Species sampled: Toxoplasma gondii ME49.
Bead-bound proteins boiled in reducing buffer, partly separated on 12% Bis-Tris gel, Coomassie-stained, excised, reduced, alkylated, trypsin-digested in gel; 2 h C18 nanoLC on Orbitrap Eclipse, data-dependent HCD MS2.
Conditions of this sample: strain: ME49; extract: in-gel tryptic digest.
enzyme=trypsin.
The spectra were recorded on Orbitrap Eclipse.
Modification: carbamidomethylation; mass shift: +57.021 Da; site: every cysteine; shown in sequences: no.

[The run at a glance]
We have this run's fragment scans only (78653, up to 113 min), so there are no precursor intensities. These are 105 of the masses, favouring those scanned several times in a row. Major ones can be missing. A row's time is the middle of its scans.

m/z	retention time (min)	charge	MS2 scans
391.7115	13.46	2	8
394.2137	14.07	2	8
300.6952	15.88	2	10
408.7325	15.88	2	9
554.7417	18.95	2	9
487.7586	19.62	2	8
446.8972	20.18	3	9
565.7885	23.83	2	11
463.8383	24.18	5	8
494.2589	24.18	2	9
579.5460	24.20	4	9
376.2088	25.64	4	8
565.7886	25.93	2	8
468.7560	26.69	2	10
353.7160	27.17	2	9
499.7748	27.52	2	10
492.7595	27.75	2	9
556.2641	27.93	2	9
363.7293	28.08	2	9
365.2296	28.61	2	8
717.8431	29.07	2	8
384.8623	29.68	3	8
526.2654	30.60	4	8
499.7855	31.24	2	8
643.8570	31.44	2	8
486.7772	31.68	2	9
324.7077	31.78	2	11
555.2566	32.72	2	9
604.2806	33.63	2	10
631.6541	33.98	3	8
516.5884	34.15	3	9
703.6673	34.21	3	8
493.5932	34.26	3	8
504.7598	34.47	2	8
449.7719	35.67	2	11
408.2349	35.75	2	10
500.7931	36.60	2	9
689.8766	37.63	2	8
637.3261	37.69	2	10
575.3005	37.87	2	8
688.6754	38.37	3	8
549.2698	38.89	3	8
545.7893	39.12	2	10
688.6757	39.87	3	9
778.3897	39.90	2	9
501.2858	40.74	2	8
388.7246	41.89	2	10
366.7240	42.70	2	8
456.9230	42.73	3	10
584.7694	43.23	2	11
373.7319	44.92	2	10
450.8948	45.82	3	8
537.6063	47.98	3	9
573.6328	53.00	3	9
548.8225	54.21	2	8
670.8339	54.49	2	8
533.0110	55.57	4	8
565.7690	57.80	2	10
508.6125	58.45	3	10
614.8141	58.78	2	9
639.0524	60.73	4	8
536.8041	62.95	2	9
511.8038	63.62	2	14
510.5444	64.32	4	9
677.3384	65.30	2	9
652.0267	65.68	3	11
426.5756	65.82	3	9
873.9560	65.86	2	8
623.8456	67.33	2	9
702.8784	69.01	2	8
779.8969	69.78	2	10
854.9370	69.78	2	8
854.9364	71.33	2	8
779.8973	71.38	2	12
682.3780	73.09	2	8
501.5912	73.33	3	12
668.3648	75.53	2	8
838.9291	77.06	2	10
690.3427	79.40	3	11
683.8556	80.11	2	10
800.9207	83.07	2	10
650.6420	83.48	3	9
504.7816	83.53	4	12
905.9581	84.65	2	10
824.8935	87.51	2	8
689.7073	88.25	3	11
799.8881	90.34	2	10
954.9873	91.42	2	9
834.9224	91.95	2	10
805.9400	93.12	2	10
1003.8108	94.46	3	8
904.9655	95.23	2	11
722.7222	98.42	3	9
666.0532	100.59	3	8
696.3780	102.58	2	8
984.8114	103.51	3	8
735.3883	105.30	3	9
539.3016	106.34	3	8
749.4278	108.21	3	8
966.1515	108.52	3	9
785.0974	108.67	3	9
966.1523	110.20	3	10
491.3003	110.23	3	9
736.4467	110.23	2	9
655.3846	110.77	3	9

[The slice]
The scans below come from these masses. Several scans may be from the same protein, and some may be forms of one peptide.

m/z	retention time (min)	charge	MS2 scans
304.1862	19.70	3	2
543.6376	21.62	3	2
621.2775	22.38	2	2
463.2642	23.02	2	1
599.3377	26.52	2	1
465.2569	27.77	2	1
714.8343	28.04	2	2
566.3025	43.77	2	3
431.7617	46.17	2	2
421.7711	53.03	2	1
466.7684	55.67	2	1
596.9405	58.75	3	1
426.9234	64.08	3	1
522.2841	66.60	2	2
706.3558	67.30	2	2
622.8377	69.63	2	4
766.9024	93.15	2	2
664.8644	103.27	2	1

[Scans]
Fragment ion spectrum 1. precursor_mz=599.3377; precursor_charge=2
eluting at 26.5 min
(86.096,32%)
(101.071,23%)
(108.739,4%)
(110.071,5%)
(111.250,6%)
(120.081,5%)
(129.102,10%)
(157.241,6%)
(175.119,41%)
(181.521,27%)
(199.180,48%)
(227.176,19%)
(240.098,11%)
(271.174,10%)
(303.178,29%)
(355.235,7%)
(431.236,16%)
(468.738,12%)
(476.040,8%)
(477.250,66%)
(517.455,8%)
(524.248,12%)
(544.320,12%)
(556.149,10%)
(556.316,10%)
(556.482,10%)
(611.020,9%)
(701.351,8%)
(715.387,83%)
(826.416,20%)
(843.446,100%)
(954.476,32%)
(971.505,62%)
What each peak is: y1+ = 175.119, y3+ = 303.178, y4+ = 431.236, y5+ = 544.320, y7+ = 715.387, y8+ = 843.446, y9+ = 971.505, b2+ = 227.176, b3+ = 355.235, y8-NH3+ = 826.416, y9-NH3+ = 954.476, a2+ = 199.180, immonium L/I = 86.096, immonium Q = 101.071
Assignment: LLQQGNLQGAR (firm, 99%)
From: U3 small nucleolar RNA-associated protein 6 protein (TGME49_253520, S8GIZ1)

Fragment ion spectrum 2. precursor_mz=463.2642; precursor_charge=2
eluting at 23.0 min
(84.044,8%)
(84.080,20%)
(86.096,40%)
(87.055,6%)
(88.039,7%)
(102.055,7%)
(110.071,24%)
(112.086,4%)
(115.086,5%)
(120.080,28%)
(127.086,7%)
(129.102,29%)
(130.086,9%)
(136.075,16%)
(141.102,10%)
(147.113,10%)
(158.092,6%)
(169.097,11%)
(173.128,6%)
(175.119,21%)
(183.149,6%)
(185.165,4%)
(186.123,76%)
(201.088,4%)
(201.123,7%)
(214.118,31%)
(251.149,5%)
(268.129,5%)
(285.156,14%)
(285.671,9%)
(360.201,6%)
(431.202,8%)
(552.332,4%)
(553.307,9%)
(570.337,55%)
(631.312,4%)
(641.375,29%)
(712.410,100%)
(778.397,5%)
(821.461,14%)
What each peak is: y1+ = 175.119, y4+ = 360.201, y6+ = 570.337, y6++ = 285.671, y7+ = 641.375, y8+ = 712.410, b2+ = 214.118, b3+ = 285.156, y1-NH3+ = 158.092, y6-NH3+ = 553.307, b3-NH3+ = 268.129, a1+ = 87.055, a2+ = 186.123, AP-CO internal = 141.102, AP internal = 169.097, immonium L/I = 86.096, immonium R-NH3 = 112.086
Assignment: NVAAPLGGAR (firm, 99%)
From: U3 small nucleolar RNA-associated protein 6 protein (TGME49_253520, S8GIZ1)

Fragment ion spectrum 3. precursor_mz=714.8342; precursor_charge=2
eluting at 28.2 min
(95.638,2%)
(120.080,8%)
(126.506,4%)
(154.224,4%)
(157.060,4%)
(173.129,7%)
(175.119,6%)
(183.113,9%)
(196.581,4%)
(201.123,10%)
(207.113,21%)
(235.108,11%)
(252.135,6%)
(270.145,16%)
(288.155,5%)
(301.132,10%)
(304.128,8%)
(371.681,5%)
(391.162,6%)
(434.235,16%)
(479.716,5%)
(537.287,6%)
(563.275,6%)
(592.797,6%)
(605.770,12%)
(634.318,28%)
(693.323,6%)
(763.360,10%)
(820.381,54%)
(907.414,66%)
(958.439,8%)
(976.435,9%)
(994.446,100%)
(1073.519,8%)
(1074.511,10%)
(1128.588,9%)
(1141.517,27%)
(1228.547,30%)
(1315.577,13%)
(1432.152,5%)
What each peak is: y1+ = 175.119, y4+ = 434.235, y5+ = 563.275, y6+ = 634.318, y7+ = 763.360, y8+ = 820.381, y9+ = 907.414, y10+ = 994.446, y11+ = 1141.517, y12+ = 1228.547, y13+ = 1315.577, b2+ = 201.123, b3+ = 288.155, y10-H2O+ = 976.435, y12-H2O++ = 605.770, b2-H2O+ = 183.113, b3-H2O+ = 270.145, a2+ = 173.129, SF-CO internal = 207.113, SF internal = 235.108, immonium F = 120.080
Assignment: LSSFSSGEAETASR (firm, 99%)
From: U3 small nucleolar RNA-associated protein 6 protein (TGME49_253520, S8GIZ1)

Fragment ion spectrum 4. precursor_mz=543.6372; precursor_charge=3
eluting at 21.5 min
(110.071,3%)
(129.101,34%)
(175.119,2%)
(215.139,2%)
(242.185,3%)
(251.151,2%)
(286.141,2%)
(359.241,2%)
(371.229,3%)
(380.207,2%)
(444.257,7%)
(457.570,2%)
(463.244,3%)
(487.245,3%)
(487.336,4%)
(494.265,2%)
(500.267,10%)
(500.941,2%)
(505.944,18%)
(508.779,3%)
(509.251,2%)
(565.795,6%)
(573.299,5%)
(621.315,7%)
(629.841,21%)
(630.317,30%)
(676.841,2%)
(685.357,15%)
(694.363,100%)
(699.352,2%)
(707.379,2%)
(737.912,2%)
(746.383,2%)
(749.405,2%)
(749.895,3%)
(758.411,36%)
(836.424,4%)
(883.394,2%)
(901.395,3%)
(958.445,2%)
What each peak is: none
Assignment: no reliable match

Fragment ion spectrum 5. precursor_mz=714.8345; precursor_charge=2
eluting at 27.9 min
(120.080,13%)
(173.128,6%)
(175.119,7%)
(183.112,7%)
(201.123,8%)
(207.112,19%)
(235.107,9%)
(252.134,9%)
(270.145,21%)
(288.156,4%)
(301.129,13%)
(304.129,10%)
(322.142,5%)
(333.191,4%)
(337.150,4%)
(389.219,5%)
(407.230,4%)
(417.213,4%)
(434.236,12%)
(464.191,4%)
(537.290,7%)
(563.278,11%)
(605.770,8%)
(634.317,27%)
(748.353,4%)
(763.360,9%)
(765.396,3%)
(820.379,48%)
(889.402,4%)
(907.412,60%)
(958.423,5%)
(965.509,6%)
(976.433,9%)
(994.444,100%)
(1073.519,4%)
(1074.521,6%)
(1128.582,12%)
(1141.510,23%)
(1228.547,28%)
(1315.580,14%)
Same precursor as scan 3 and at about the same time. The peaks in common include that scan's y6+, y7+, y8+, y9+, y10+, y11+, y12+ and y13+.
What each peak is: y1+ = 175.119, y3+ = 333.191, y4+ = 434.236, y5+ = 563.278, y6+ = 634.317, y7+ = 763.360, y8+ = 820.379, y9+ = 907.412, y10+ = 994.444, y11+ = 1141.510, y12+ = 1228.547, y13+ = 1315.580, b2+ = 201.123, b3+ = 288.156, y9-H2O+ = 889.402, y10-H2O+ = 976.433, y12-H2O++ = 605.770, b2-H2O+ = 183.112, b3-H2O+ = 270.145, b4-H2O+ = 417.213, a2+ = 173.128, SF-CO internal = 207.112, SF internal = 235.107, SSF-H2O internal = 304.129, SSF internal = 322.142, immonium F = 120.080
Assignment: LSSFSSGEAETASR (firm, 99%)
From: U3 small nucleolar RNA-associated protein 6 protein (TGME49_253520, S8GIZ1)

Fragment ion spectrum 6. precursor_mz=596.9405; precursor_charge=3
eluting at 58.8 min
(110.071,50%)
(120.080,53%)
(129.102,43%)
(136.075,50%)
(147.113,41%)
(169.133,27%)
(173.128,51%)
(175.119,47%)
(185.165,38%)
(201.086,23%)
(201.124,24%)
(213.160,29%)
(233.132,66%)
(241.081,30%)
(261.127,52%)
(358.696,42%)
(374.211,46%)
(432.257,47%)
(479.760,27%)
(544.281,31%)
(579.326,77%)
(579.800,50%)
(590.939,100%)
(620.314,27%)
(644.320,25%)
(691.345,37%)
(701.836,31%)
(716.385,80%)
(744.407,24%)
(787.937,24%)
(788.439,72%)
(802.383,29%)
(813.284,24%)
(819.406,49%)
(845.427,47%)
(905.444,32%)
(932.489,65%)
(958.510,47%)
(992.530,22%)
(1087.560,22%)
What each peak is: y1+ = 175.119, y4+ = 432.257, y5+ = 579.326, y6+ = 716.385, y6++ = 358.696, y7+ = 845.427, y8+ = 958.510, y8++ = 479.760, y9+ = 1087.560, y9++ = 544.281, y10++ = 579.800, y11++ = 644.320, y12++ = 701.836, b2-NH3+ = 241.081, b7-H2O+ = 813.284, precursor-H2O+++ = 590.939, EA internal = 201.086, immonium H = 110.071, immonium F = 120.080
Assignment: QEEDEAELEHFASVR (firm, 99%)
From: carnosine N-methyltransferase (TGME49_241150, A0A125YMU7)

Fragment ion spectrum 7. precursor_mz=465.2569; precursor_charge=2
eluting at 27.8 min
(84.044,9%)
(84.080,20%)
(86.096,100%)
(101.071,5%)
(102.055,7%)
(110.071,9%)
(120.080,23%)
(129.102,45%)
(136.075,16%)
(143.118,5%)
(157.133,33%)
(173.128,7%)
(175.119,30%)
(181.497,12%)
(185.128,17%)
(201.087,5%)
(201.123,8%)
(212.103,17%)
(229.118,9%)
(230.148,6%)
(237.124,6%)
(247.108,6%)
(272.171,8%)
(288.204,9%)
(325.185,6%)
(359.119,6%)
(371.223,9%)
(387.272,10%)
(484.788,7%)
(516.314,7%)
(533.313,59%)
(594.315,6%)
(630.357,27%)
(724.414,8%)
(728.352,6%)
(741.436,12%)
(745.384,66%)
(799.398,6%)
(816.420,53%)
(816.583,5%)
What each peak is: y1+ = 175.119, y2+ = 288.204, y3+ = 387.272, y4+ = 516.314, y5+ = 630.357, y6+ = 745.384, y7+ = 816.420, b2+ = 185.128, y6-NH3+ = 728.352, y7-NH3+ = 799.398, a2+ = 157.133, EV-CO internal = 201.123, EV internal = 229.118, DNE internal = 359.119, immonium E-H2O = 84.044, immonium L/I = 86.096, immonium E = 102.055
Assignment: LADNEVLR (firm, 99%)
From: U3 small nucleolar RNA-associated protein 6 protein (TGME49_253520, S8GIZ1)

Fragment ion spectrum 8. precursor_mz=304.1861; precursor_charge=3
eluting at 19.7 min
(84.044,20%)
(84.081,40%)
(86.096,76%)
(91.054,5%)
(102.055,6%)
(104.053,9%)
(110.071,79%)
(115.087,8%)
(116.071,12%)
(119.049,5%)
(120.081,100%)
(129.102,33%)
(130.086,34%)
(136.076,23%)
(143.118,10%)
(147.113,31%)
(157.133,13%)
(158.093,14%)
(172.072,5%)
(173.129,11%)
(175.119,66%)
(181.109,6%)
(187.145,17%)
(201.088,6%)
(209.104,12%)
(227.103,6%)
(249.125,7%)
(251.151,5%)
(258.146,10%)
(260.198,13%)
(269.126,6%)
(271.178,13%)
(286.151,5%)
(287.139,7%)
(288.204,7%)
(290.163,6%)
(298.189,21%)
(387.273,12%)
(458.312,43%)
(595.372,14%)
What each peak is: y1+ = 175.119, y2+ = 288.204, y3+ = 387.273, y4+ = 458.312, y5+ = 595.372, y5++ = 298.189, y1-NH3+ = 158.093, y2-NH3+ = 271.178, HA-CO internal = 181.109, HA internal = 209.104, LH internal = 251.151, immonium L/I = 86.096, immonium H = 110.071
Assignment: TTLHAVLR (firm, 99%)
From: U3 small nucleolar RNA-associated protein 6 protein (TGME49_253520, S8GIZ1)

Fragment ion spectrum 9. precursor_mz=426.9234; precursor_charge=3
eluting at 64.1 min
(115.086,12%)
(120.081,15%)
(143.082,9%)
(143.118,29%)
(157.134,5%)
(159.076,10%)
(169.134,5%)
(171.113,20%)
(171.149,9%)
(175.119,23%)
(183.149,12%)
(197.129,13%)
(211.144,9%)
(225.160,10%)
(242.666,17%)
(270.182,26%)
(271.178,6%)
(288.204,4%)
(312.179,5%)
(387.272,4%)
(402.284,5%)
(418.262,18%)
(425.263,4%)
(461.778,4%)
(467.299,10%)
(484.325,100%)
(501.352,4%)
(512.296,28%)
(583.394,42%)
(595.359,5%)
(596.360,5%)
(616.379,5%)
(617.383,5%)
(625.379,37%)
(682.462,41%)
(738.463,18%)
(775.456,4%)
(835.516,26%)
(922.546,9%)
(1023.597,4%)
What each peak is: y1+ = 175.119, y2+ = 312.179, y3+ = 425.263, y4+ = 512.296, y5+ = 625.379, y6+ = 738.463, y7+ = 835.516, y7++ = 418.262, y8+ = 922.546, y8++ = 461.778, y9+ = 1023.597, b2+ = 143.082, y11-H2O++ = 595.359, a2+ = 115.086
Assignment: AALTSPLLSLHR (firm, 99%)
From: U3 small nucleolar RNA-associated protein 6 protein (TGME49_253520, S8GIZ1)

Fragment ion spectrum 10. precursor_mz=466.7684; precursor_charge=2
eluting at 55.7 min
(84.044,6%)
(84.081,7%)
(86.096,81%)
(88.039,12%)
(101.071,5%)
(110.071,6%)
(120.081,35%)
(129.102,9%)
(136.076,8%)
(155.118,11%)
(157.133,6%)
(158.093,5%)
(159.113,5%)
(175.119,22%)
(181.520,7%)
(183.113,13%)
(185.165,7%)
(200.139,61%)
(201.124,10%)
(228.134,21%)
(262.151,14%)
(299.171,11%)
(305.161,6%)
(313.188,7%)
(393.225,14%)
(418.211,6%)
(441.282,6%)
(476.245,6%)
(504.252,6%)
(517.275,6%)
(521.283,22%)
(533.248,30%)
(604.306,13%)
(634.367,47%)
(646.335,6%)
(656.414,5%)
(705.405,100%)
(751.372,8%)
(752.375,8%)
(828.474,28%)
What each peak is: y1+ = 175.119, y3+ = 393.225, y4+ = 521.283, y5+ = 634.367, y6+ = 705.405, b2+ = 228.134, b3+ = 299.171, y1-NH3+ = 158.093, y2-NH3+ = 305.161, y4-NH3+ = 504.252, a2+ = 200.139, ALQ internal = 313.188, immonium Q-NH3 = 84.044, immonium L/I = 86.096, immonium Q = 101.071, immonium F = 120.081
Assignment: NLALQAFR (firm, 99%)
From: U3 small nucleolar RNA-associated protein 6 protein (TGME49_253520, S8GIZ1)
Likely co-fragmented peptide: RFNDIFSVNER, charge 3, m/z 466.24; its peaks: y4+ = 517.275, b4+ = 533.248, y5+ = 604.306, b5+ = 646.335, y6+ = 751.372

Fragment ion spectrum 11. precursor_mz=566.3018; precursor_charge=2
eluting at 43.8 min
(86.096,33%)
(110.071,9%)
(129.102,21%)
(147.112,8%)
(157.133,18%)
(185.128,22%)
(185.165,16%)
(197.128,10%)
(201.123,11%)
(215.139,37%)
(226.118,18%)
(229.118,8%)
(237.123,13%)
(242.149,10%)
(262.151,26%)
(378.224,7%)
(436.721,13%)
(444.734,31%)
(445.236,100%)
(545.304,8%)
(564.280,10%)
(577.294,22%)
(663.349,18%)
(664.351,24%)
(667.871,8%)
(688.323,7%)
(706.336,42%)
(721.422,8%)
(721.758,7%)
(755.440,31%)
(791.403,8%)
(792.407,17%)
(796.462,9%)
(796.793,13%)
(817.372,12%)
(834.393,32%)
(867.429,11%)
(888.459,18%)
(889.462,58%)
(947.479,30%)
What each peak is: y2+ = 262.151, y5+ = 577.294, y6+ = 706.336, y7+ = 834.393, y8+ = 947.479, b2+ = 185.128, y6-H2O+ = 688.323, y7-NH3+ = 817.372, a2+ = 157.133, immonium L/I = 86.096
Assignment: ALLQESIDSR (firm, 99%)
From: carnosine N-methyltransferase (TGME49_241150, A0A125YMU7)

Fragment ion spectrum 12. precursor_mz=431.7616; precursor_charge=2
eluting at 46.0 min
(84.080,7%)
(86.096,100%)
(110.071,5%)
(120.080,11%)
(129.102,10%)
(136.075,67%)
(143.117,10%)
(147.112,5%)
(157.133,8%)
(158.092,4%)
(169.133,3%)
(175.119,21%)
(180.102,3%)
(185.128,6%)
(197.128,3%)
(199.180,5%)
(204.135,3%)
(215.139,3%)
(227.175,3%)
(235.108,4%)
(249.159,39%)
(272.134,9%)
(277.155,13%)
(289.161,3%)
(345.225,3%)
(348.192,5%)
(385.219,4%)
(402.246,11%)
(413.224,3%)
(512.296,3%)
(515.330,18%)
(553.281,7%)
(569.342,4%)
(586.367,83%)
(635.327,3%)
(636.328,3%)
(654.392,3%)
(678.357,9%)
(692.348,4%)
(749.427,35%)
What each peak is: y1+ = 175.119, y2+ = 289.161, y3+ = 402.246, y4+ = 515.330, y5+ = 586.367, y6+ = 749.427, b2+ = 277.155, b3+ = 348.192, y1-NH3+ = 158.092, y2-NH3+ = 272.134, y3-NH3+ = 385.219, y5-NH3+ = 569.342, a2+ = 249.159, AL-CO internal = 157.133, AL internal = 185.128, LI-CO internal = 199.180, LI internal = 227.175, YA internal = 235.108, immonium L/I = 86.096, immonium Y = 136.075
Assignment: LYALINR (firm, 99%)
From: U3 small nucleolar RNA-associated protein 6 protein (TGME49_253520, S8GIZ1)

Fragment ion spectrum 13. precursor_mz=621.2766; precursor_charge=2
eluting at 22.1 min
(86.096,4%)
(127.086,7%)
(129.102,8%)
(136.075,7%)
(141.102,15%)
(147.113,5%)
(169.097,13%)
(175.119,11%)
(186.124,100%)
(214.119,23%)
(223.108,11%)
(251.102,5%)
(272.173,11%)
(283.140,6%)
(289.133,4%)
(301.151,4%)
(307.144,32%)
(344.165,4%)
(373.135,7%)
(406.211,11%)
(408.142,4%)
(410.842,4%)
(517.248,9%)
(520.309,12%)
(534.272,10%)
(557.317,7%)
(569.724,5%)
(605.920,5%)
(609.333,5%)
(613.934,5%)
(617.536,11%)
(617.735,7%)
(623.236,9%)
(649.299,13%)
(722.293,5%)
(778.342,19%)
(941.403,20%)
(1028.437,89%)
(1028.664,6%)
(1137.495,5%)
What each peak is: y1+ = 147.113, y2+ = 307.144, y3+ = 406.211, y4+ = 534.272, y5+ = 649.299, y6+ = 778.342, y7+ = 941.403, y8+ = 1028.437, b2+ = 214.119, b3+ = 301.151, y1-H2O+ = 129.102, y2-H2O+ = 289.133, y4-NH3+ = 517.248, b3-H2O+ = 283.140, a2+ = 186.124, SY-CO internal = 223.108, SY internal = 251.102, EDQ internal = 373.135, YED internal = 408.142, immonium Y = 136.075
Assignment: NVSYEDQVCK (firm, 99%)
From: RSC6/BAF60A-like with A SWIB domain, related protein (TGME49_248120, S8G9L3)

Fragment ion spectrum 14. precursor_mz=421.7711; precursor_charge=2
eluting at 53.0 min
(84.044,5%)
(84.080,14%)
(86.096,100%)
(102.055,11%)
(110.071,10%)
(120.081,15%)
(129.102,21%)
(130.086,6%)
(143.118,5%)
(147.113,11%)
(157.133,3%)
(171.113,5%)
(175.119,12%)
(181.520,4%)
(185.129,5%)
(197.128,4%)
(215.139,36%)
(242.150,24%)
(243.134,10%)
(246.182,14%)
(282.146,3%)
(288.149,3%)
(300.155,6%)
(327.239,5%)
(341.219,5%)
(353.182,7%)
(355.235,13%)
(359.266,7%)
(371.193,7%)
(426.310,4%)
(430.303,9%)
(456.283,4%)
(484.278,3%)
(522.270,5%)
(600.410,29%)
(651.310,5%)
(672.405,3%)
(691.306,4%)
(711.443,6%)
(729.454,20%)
What each peak is: y1+ = 147.113, y2+ = 246.182, y3+ = 359.266, y4+ = 430.303, y6+ = 600.410, y7+ = 729.454, b2+ = 243.134, b3+ = 300.155, b5+ = 484.278, y1-H2O+ = 129.102, y1-NH3+ = 130.086, y7-H2O+ = 711.443, b3-H2O+ = 282.146, a2+ = 215.139, a5+ = 456.283, GI-CO internal = 143.118, IA-CO internal = 157.133, GI internal = 171.113, IA internal = 185.129, GIA internal = 242.150, GIAL internal = 355.235, EGIA internal = 371.193, immonium E-H2O = 84.044, immonium K-NH3 = 84.080, immonium L/I = 86.096, immonium E = 102.055
Assignment: LEGIALVK (firm, 99%)
From: U3 small nucleolar RNA-associated protein 6 protein (TGME49_253520, S8GIZ1)

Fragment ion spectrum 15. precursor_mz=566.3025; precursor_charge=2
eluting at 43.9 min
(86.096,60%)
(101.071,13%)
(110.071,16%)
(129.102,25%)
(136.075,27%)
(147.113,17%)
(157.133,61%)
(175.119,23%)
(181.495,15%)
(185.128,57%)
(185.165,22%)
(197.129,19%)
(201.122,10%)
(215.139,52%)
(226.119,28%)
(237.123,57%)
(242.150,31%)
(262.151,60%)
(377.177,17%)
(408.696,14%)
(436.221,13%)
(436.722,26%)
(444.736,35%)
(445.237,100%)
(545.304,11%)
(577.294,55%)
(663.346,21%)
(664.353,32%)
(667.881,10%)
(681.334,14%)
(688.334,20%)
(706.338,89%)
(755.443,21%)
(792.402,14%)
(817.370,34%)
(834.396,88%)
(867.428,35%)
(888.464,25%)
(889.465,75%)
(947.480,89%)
Same precursor as scan 11 and at about the same time. The peaks in common include that scan's b2+, y2+, y5+, y6+, y7+ and y8+.
What each peak is: y1+ = 175.119, y2+ = 262.151, y3+ = 377.177, y5+ = 577.294, y6+ = 706.338, y7+ = 834.396, y8+ = 947.480, b2+ = 185.128, y7-NH3+ = 817.370, y7-H2O++ = 408.696, a2+ = 157.133, SI internal = 201.122, LQ internal = 242.150, immonium L/I = 86.096, immonium Q = 101.071
Assignment: ALLQESIDSR (firm, 99%)
From: carnosine N-methyltransferase (TGME49_241150, A0A125YMU7)

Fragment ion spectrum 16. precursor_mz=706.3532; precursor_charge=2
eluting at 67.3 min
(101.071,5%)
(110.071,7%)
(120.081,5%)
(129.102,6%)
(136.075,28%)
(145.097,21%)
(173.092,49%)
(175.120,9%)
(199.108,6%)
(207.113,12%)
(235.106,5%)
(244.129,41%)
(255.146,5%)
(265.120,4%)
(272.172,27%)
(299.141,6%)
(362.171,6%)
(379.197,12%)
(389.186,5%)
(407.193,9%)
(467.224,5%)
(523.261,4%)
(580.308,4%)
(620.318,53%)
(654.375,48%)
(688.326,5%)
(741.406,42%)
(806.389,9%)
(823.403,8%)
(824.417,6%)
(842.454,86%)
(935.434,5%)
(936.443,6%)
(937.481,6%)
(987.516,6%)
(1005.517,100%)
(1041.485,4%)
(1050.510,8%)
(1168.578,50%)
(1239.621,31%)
What each peak is: y1+ = 175.120, y2+ = 272.172, y5+ = 654.375, y6+ = 741.406, y7+ = 842.454, y8+ = 1005.517, y9+ = 1168.578, y10+ = 1239.621, y10++ = 620.318, b2+ = 173.092, b3+ = 244.129, b4+ = 407.193, y2-NH3+ = 255.146, y8-H2O+ = 987.516, b4-H2O+ = 389.186, a2+ = 145.097, a4+ = 379.197, AY-CO internal = 207.113, AY internal = 235.106, YT internal = 265.120, immonium Y = 136.075
Assignment: TAAYYTSPWVPR (firm, 99%)
From: RSC6/BAF60A-like with A SWIB domain, related protein (TGME49_248120, S8G9L3)

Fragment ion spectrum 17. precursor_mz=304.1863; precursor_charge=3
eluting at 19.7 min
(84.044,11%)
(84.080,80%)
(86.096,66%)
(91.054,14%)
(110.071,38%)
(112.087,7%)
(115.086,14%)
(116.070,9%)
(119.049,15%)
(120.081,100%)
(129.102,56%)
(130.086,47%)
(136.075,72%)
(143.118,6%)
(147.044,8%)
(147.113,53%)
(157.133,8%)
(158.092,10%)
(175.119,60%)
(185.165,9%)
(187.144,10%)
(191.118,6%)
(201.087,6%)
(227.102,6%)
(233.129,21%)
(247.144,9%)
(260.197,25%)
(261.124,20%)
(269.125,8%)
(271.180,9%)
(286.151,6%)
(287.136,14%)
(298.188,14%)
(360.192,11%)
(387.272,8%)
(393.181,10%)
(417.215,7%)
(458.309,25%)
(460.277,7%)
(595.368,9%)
The same precursor as scan 8 and at about the same time. Recurring here: scan 8's y1+, y3+, y4+, y5+ and y5++.
What each peak is: y1+ = 175.119, y3+ = 387.272, y4+ = 458.309, y5+ = 595.368, y5++ = 298.188, y1-NH3+ = 158.092, y2-NH3+ = 271.180, immonium L/I = 86.096, immonium H = 110.071, immonium R-NH3 = 112.087
Assignment: TTLHAVLR (firm, 98%)
From: U3 small nucleolar RNA-associated protein 6 protein (TGME49_253520, S8GIZ1)

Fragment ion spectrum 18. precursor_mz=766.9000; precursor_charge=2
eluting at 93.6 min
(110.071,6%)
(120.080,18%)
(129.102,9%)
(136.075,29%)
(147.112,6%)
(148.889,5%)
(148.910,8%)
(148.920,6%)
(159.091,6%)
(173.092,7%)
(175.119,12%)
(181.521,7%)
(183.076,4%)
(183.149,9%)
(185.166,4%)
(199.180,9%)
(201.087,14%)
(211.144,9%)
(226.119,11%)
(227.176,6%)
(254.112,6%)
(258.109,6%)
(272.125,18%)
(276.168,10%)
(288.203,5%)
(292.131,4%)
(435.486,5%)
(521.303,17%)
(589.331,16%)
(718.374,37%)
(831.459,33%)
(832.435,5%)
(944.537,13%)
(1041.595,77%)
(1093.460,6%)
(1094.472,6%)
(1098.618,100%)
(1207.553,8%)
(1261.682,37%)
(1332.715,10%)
What each peak is: y1+ = 175.119, y2+ = 276.168, y5+ = 589.331, y6+ = 718.374, y7+ = 831.459, y8+ = 944.537, y9+ = 1041.595, y9++ = 521.303, y10+ = 1098.618, y11+ = 1261.682, y12+ = 1332.715, b2+ = 201.087, b3+ = 272.125, b2-H2O+ = 183.076, b3-H2O+ = 254.112, a2+ = 173.092, PL-CO internal = 183.149, LL-CO internal = 199.180, PL internal = 211.144, LL internal = 227.176, AYG internal = 292.131, immonium Y = 136.075
Assignment: EAAYGPLLEALETR (firm, 99%)
From: carnosine N-methyltransferase (TGME49_241150, A0A125YMU7)

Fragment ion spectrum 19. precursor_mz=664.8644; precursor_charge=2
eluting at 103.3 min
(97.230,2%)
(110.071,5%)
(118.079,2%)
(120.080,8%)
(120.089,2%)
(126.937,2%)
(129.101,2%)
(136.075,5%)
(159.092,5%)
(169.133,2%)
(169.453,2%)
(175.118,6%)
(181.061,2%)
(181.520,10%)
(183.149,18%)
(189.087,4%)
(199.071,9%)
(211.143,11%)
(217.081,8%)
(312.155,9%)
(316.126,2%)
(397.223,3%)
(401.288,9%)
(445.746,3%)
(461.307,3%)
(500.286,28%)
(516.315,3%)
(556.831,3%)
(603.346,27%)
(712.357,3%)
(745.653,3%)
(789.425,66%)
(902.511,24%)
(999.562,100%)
What each peak is: y1+ = 175.118, y3+ = 401.288, y4+ = 516.315, y5+ = 603.346, y6+ = 789.425, y7+ = 902.511, y8+ = 999.562, y8++ = 500.286, y9++ = 556.831, b2+ = 217.081, b2-H2O+ = 199.071, b3-H2O+ = 312.155, a2+ = 189.087, LP-CO internal = 183.149, LP internal = 211.143, PLW internal = 397.223, immonium W = 159.092
Assignment: ESLPLWSDLLR (firm, 99%)
From: U3 small nucleolar RNA-associated protein 6 protein (TGME49_253520, S8GIZ1)

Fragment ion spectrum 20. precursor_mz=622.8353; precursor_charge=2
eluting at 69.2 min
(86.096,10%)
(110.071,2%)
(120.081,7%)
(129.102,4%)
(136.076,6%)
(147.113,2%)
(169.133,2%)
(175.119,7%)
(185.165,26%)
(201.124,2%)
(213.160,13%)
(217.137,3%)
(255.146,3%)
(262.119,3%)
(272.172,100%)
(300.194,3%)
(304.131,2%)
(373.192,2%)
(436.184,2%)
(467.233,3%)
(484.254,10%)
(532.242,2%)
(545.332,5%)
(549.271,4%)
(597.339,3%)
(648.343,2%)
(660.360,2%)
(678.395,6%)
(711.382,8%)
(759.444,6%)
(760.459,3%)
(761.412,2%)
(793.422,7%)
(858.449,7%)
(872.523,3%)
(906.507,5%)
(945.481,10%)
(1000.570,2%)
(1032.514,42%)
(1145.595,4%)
What each peak is: y1+ = 175.119, y2+ = 272.172, y4+ = 484.254, y5+ = 597.339, y6+ = 711.382, y7+ = 858.449, y8+ = 945.481, y9+ = 1032.514, y10+ = 1145.595, b2+ = 213.160, b3+ = 300.194, b6+ = 648.343, b7+ = 761.412, y2-NH3+ = 255.146, y4-NH3+ = 467.233, a2+ = 185.165, LS internal = 201.124, FN internal = 262.119, SSFN internal = 436.184, immonium L/I = 86.096, immonium F = 120.081
Assignment: VLSSFNIPDPR (firm, 99%)
From: RSC6/BAF60A-like with A SWIB domain, related protein (TGME49_248120, S8G9L3)

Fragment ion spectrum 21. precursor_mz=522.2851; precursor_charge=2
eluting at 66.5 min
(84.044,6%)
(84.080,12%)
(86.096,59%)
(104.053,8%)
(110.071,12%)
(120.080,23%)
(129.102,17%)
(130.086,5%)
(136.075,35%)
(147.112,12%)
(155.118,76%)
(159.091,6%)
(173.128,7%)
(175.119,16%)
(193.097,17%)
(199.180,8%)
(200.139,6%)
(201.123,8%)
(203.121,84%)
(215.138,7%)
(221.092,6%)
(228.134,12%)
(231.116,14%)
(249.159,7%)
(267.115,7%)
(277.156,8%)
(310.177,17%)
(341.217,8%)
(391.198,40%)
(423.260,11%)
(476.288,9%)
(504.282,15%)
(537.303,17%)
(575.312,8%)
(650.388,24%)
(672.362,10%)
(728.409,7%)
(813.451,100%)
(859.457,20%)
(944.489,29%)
What each peak is: y1+ = 147.112, y2+ = 310.177, y3+ = 423.260, y4+ = 537.303, y5+ = 650.388, y6+ = 813.451, y7+ = 944.489, b2+ = 231.116, y1-H2O+ = 129.102, y1-NH3+ = 130.086, a2+ = 203.121, LN-CO internal = 200.139, LN internal = 228.134, YL-CO internal = 249.159, YL internal = 277.156, LNL internal = 341.217, YLN internal = 391.198, YLNL internal = 504.282, immonium K-NH3 = 84.080, immonium L/I = 86.096, immonium M = 104.053, immonium Y = 136.075
Assignment: VMYLNLYK (firm, 99%)
From: RSC6/BAF60A-like with A SWIB domain, related protein (TGME49_248120, S8G9L3)

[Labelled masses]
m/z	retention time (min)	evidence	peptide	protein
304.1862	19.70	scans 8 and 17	TTLHAVLR	U3 small nucleolar RNA-associated protein 6 protein (S8GIZ1)
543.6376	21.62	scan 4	unlabelled	-
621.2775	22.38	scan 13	NVSYEDQVCK	RSC6/BAF60A-like with A SWIB domain, related protein (S8G9L3)
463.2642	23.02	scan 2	NVAAPLGGAR	U3 small nucleolar RNA-associated protein 6 protein (S8GIZ1)
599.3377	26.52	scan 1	LLQQGNLQGAR	U3 small nucleolar RNA-associated protein 6 protein (S8GIZ1)
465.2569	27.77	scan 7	LADNEVLR	U3 small nucleolar RNA-associated protein 6 protein (S8GIZ1)
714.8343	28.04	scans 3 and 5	LSSFSSGEAETASR	U3 small nucleolar RNA-associated protein 6 protein (S8GIZ1)
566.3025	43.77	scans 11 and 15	ALLQESIDSR	carnosine N-methyltransferase (A0A125YMU7)
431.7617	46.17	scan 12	LYALINR	U3 small nucleolar RNA-associated protein 6 protein (S8GIZ1)
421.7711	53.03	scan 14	LEGIALVK	U3 small nucleolar RNA-associated protein 6 protein (S8GIZ1)
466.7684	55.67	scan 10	NLALQAFR	U3 small nucleolar RNA-associated protein 6 protein (S8GIZ1)
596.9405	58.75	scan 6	QEEDEAELEHFASVR	carnosine N-methyltransferase (A0A125YMU7)
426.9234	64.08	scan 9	AALTSPLLSLHR	U3 small nucleolar RNA-associated protein 6 protein (S8GIZ1)
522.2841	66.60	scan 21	VMYLNLYK	RSC6/BAF60A-like with A SWIB domain, related protein (S8G9L3)
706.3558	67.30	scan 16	TAAYYTSPWVPR	RSC6/BAF60A-like with A SWIB domain, related protein (S8G9L3)
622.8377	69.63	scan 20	VLSSFNIPDPR	RSC6/BAF60A-like with A SWIB domain, related protein (S8G9L3)
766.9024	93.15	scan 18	EAAYGPLLEALETR	carnosine N-methyltransferase (A0A125YMU7)
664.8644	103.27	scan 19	ESLPLWSDLLR	U3 small nucleolar RNA-associated protein 6 protein (S8GIZ1)

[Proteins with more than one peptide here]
- Scans 1, 2, 3, 5, 7, 8, 9, 10, 12, 14, 17 and 19: 10 peptides of U3 small nucleolar RNA-associated protein 6 protein (TGME49_253520, S8GIZ1). These scans cover residues 148-155, 161-167, 220-230, 242-260, 361-368, 780-787, 802-815, 1164-1173 and 1182-1193 of its 1276 residues.
- Scans 6, 11, 15 and 18: 3 peptides of carnosine N-methyltransferase (TGME49_241150, A0A125YMU7). These scans cover residues 49-63, 93-102 and 339-352 of its 592 residues.
- Scans 13, 16, 20 and 21: 4 peptides of RSC6/BAF60A-like with A SWIB domain, related protein (TGME49_248120, S8G9L3). These scans cover residues 600-607, 647-658 and 668-688 of its 962 residues.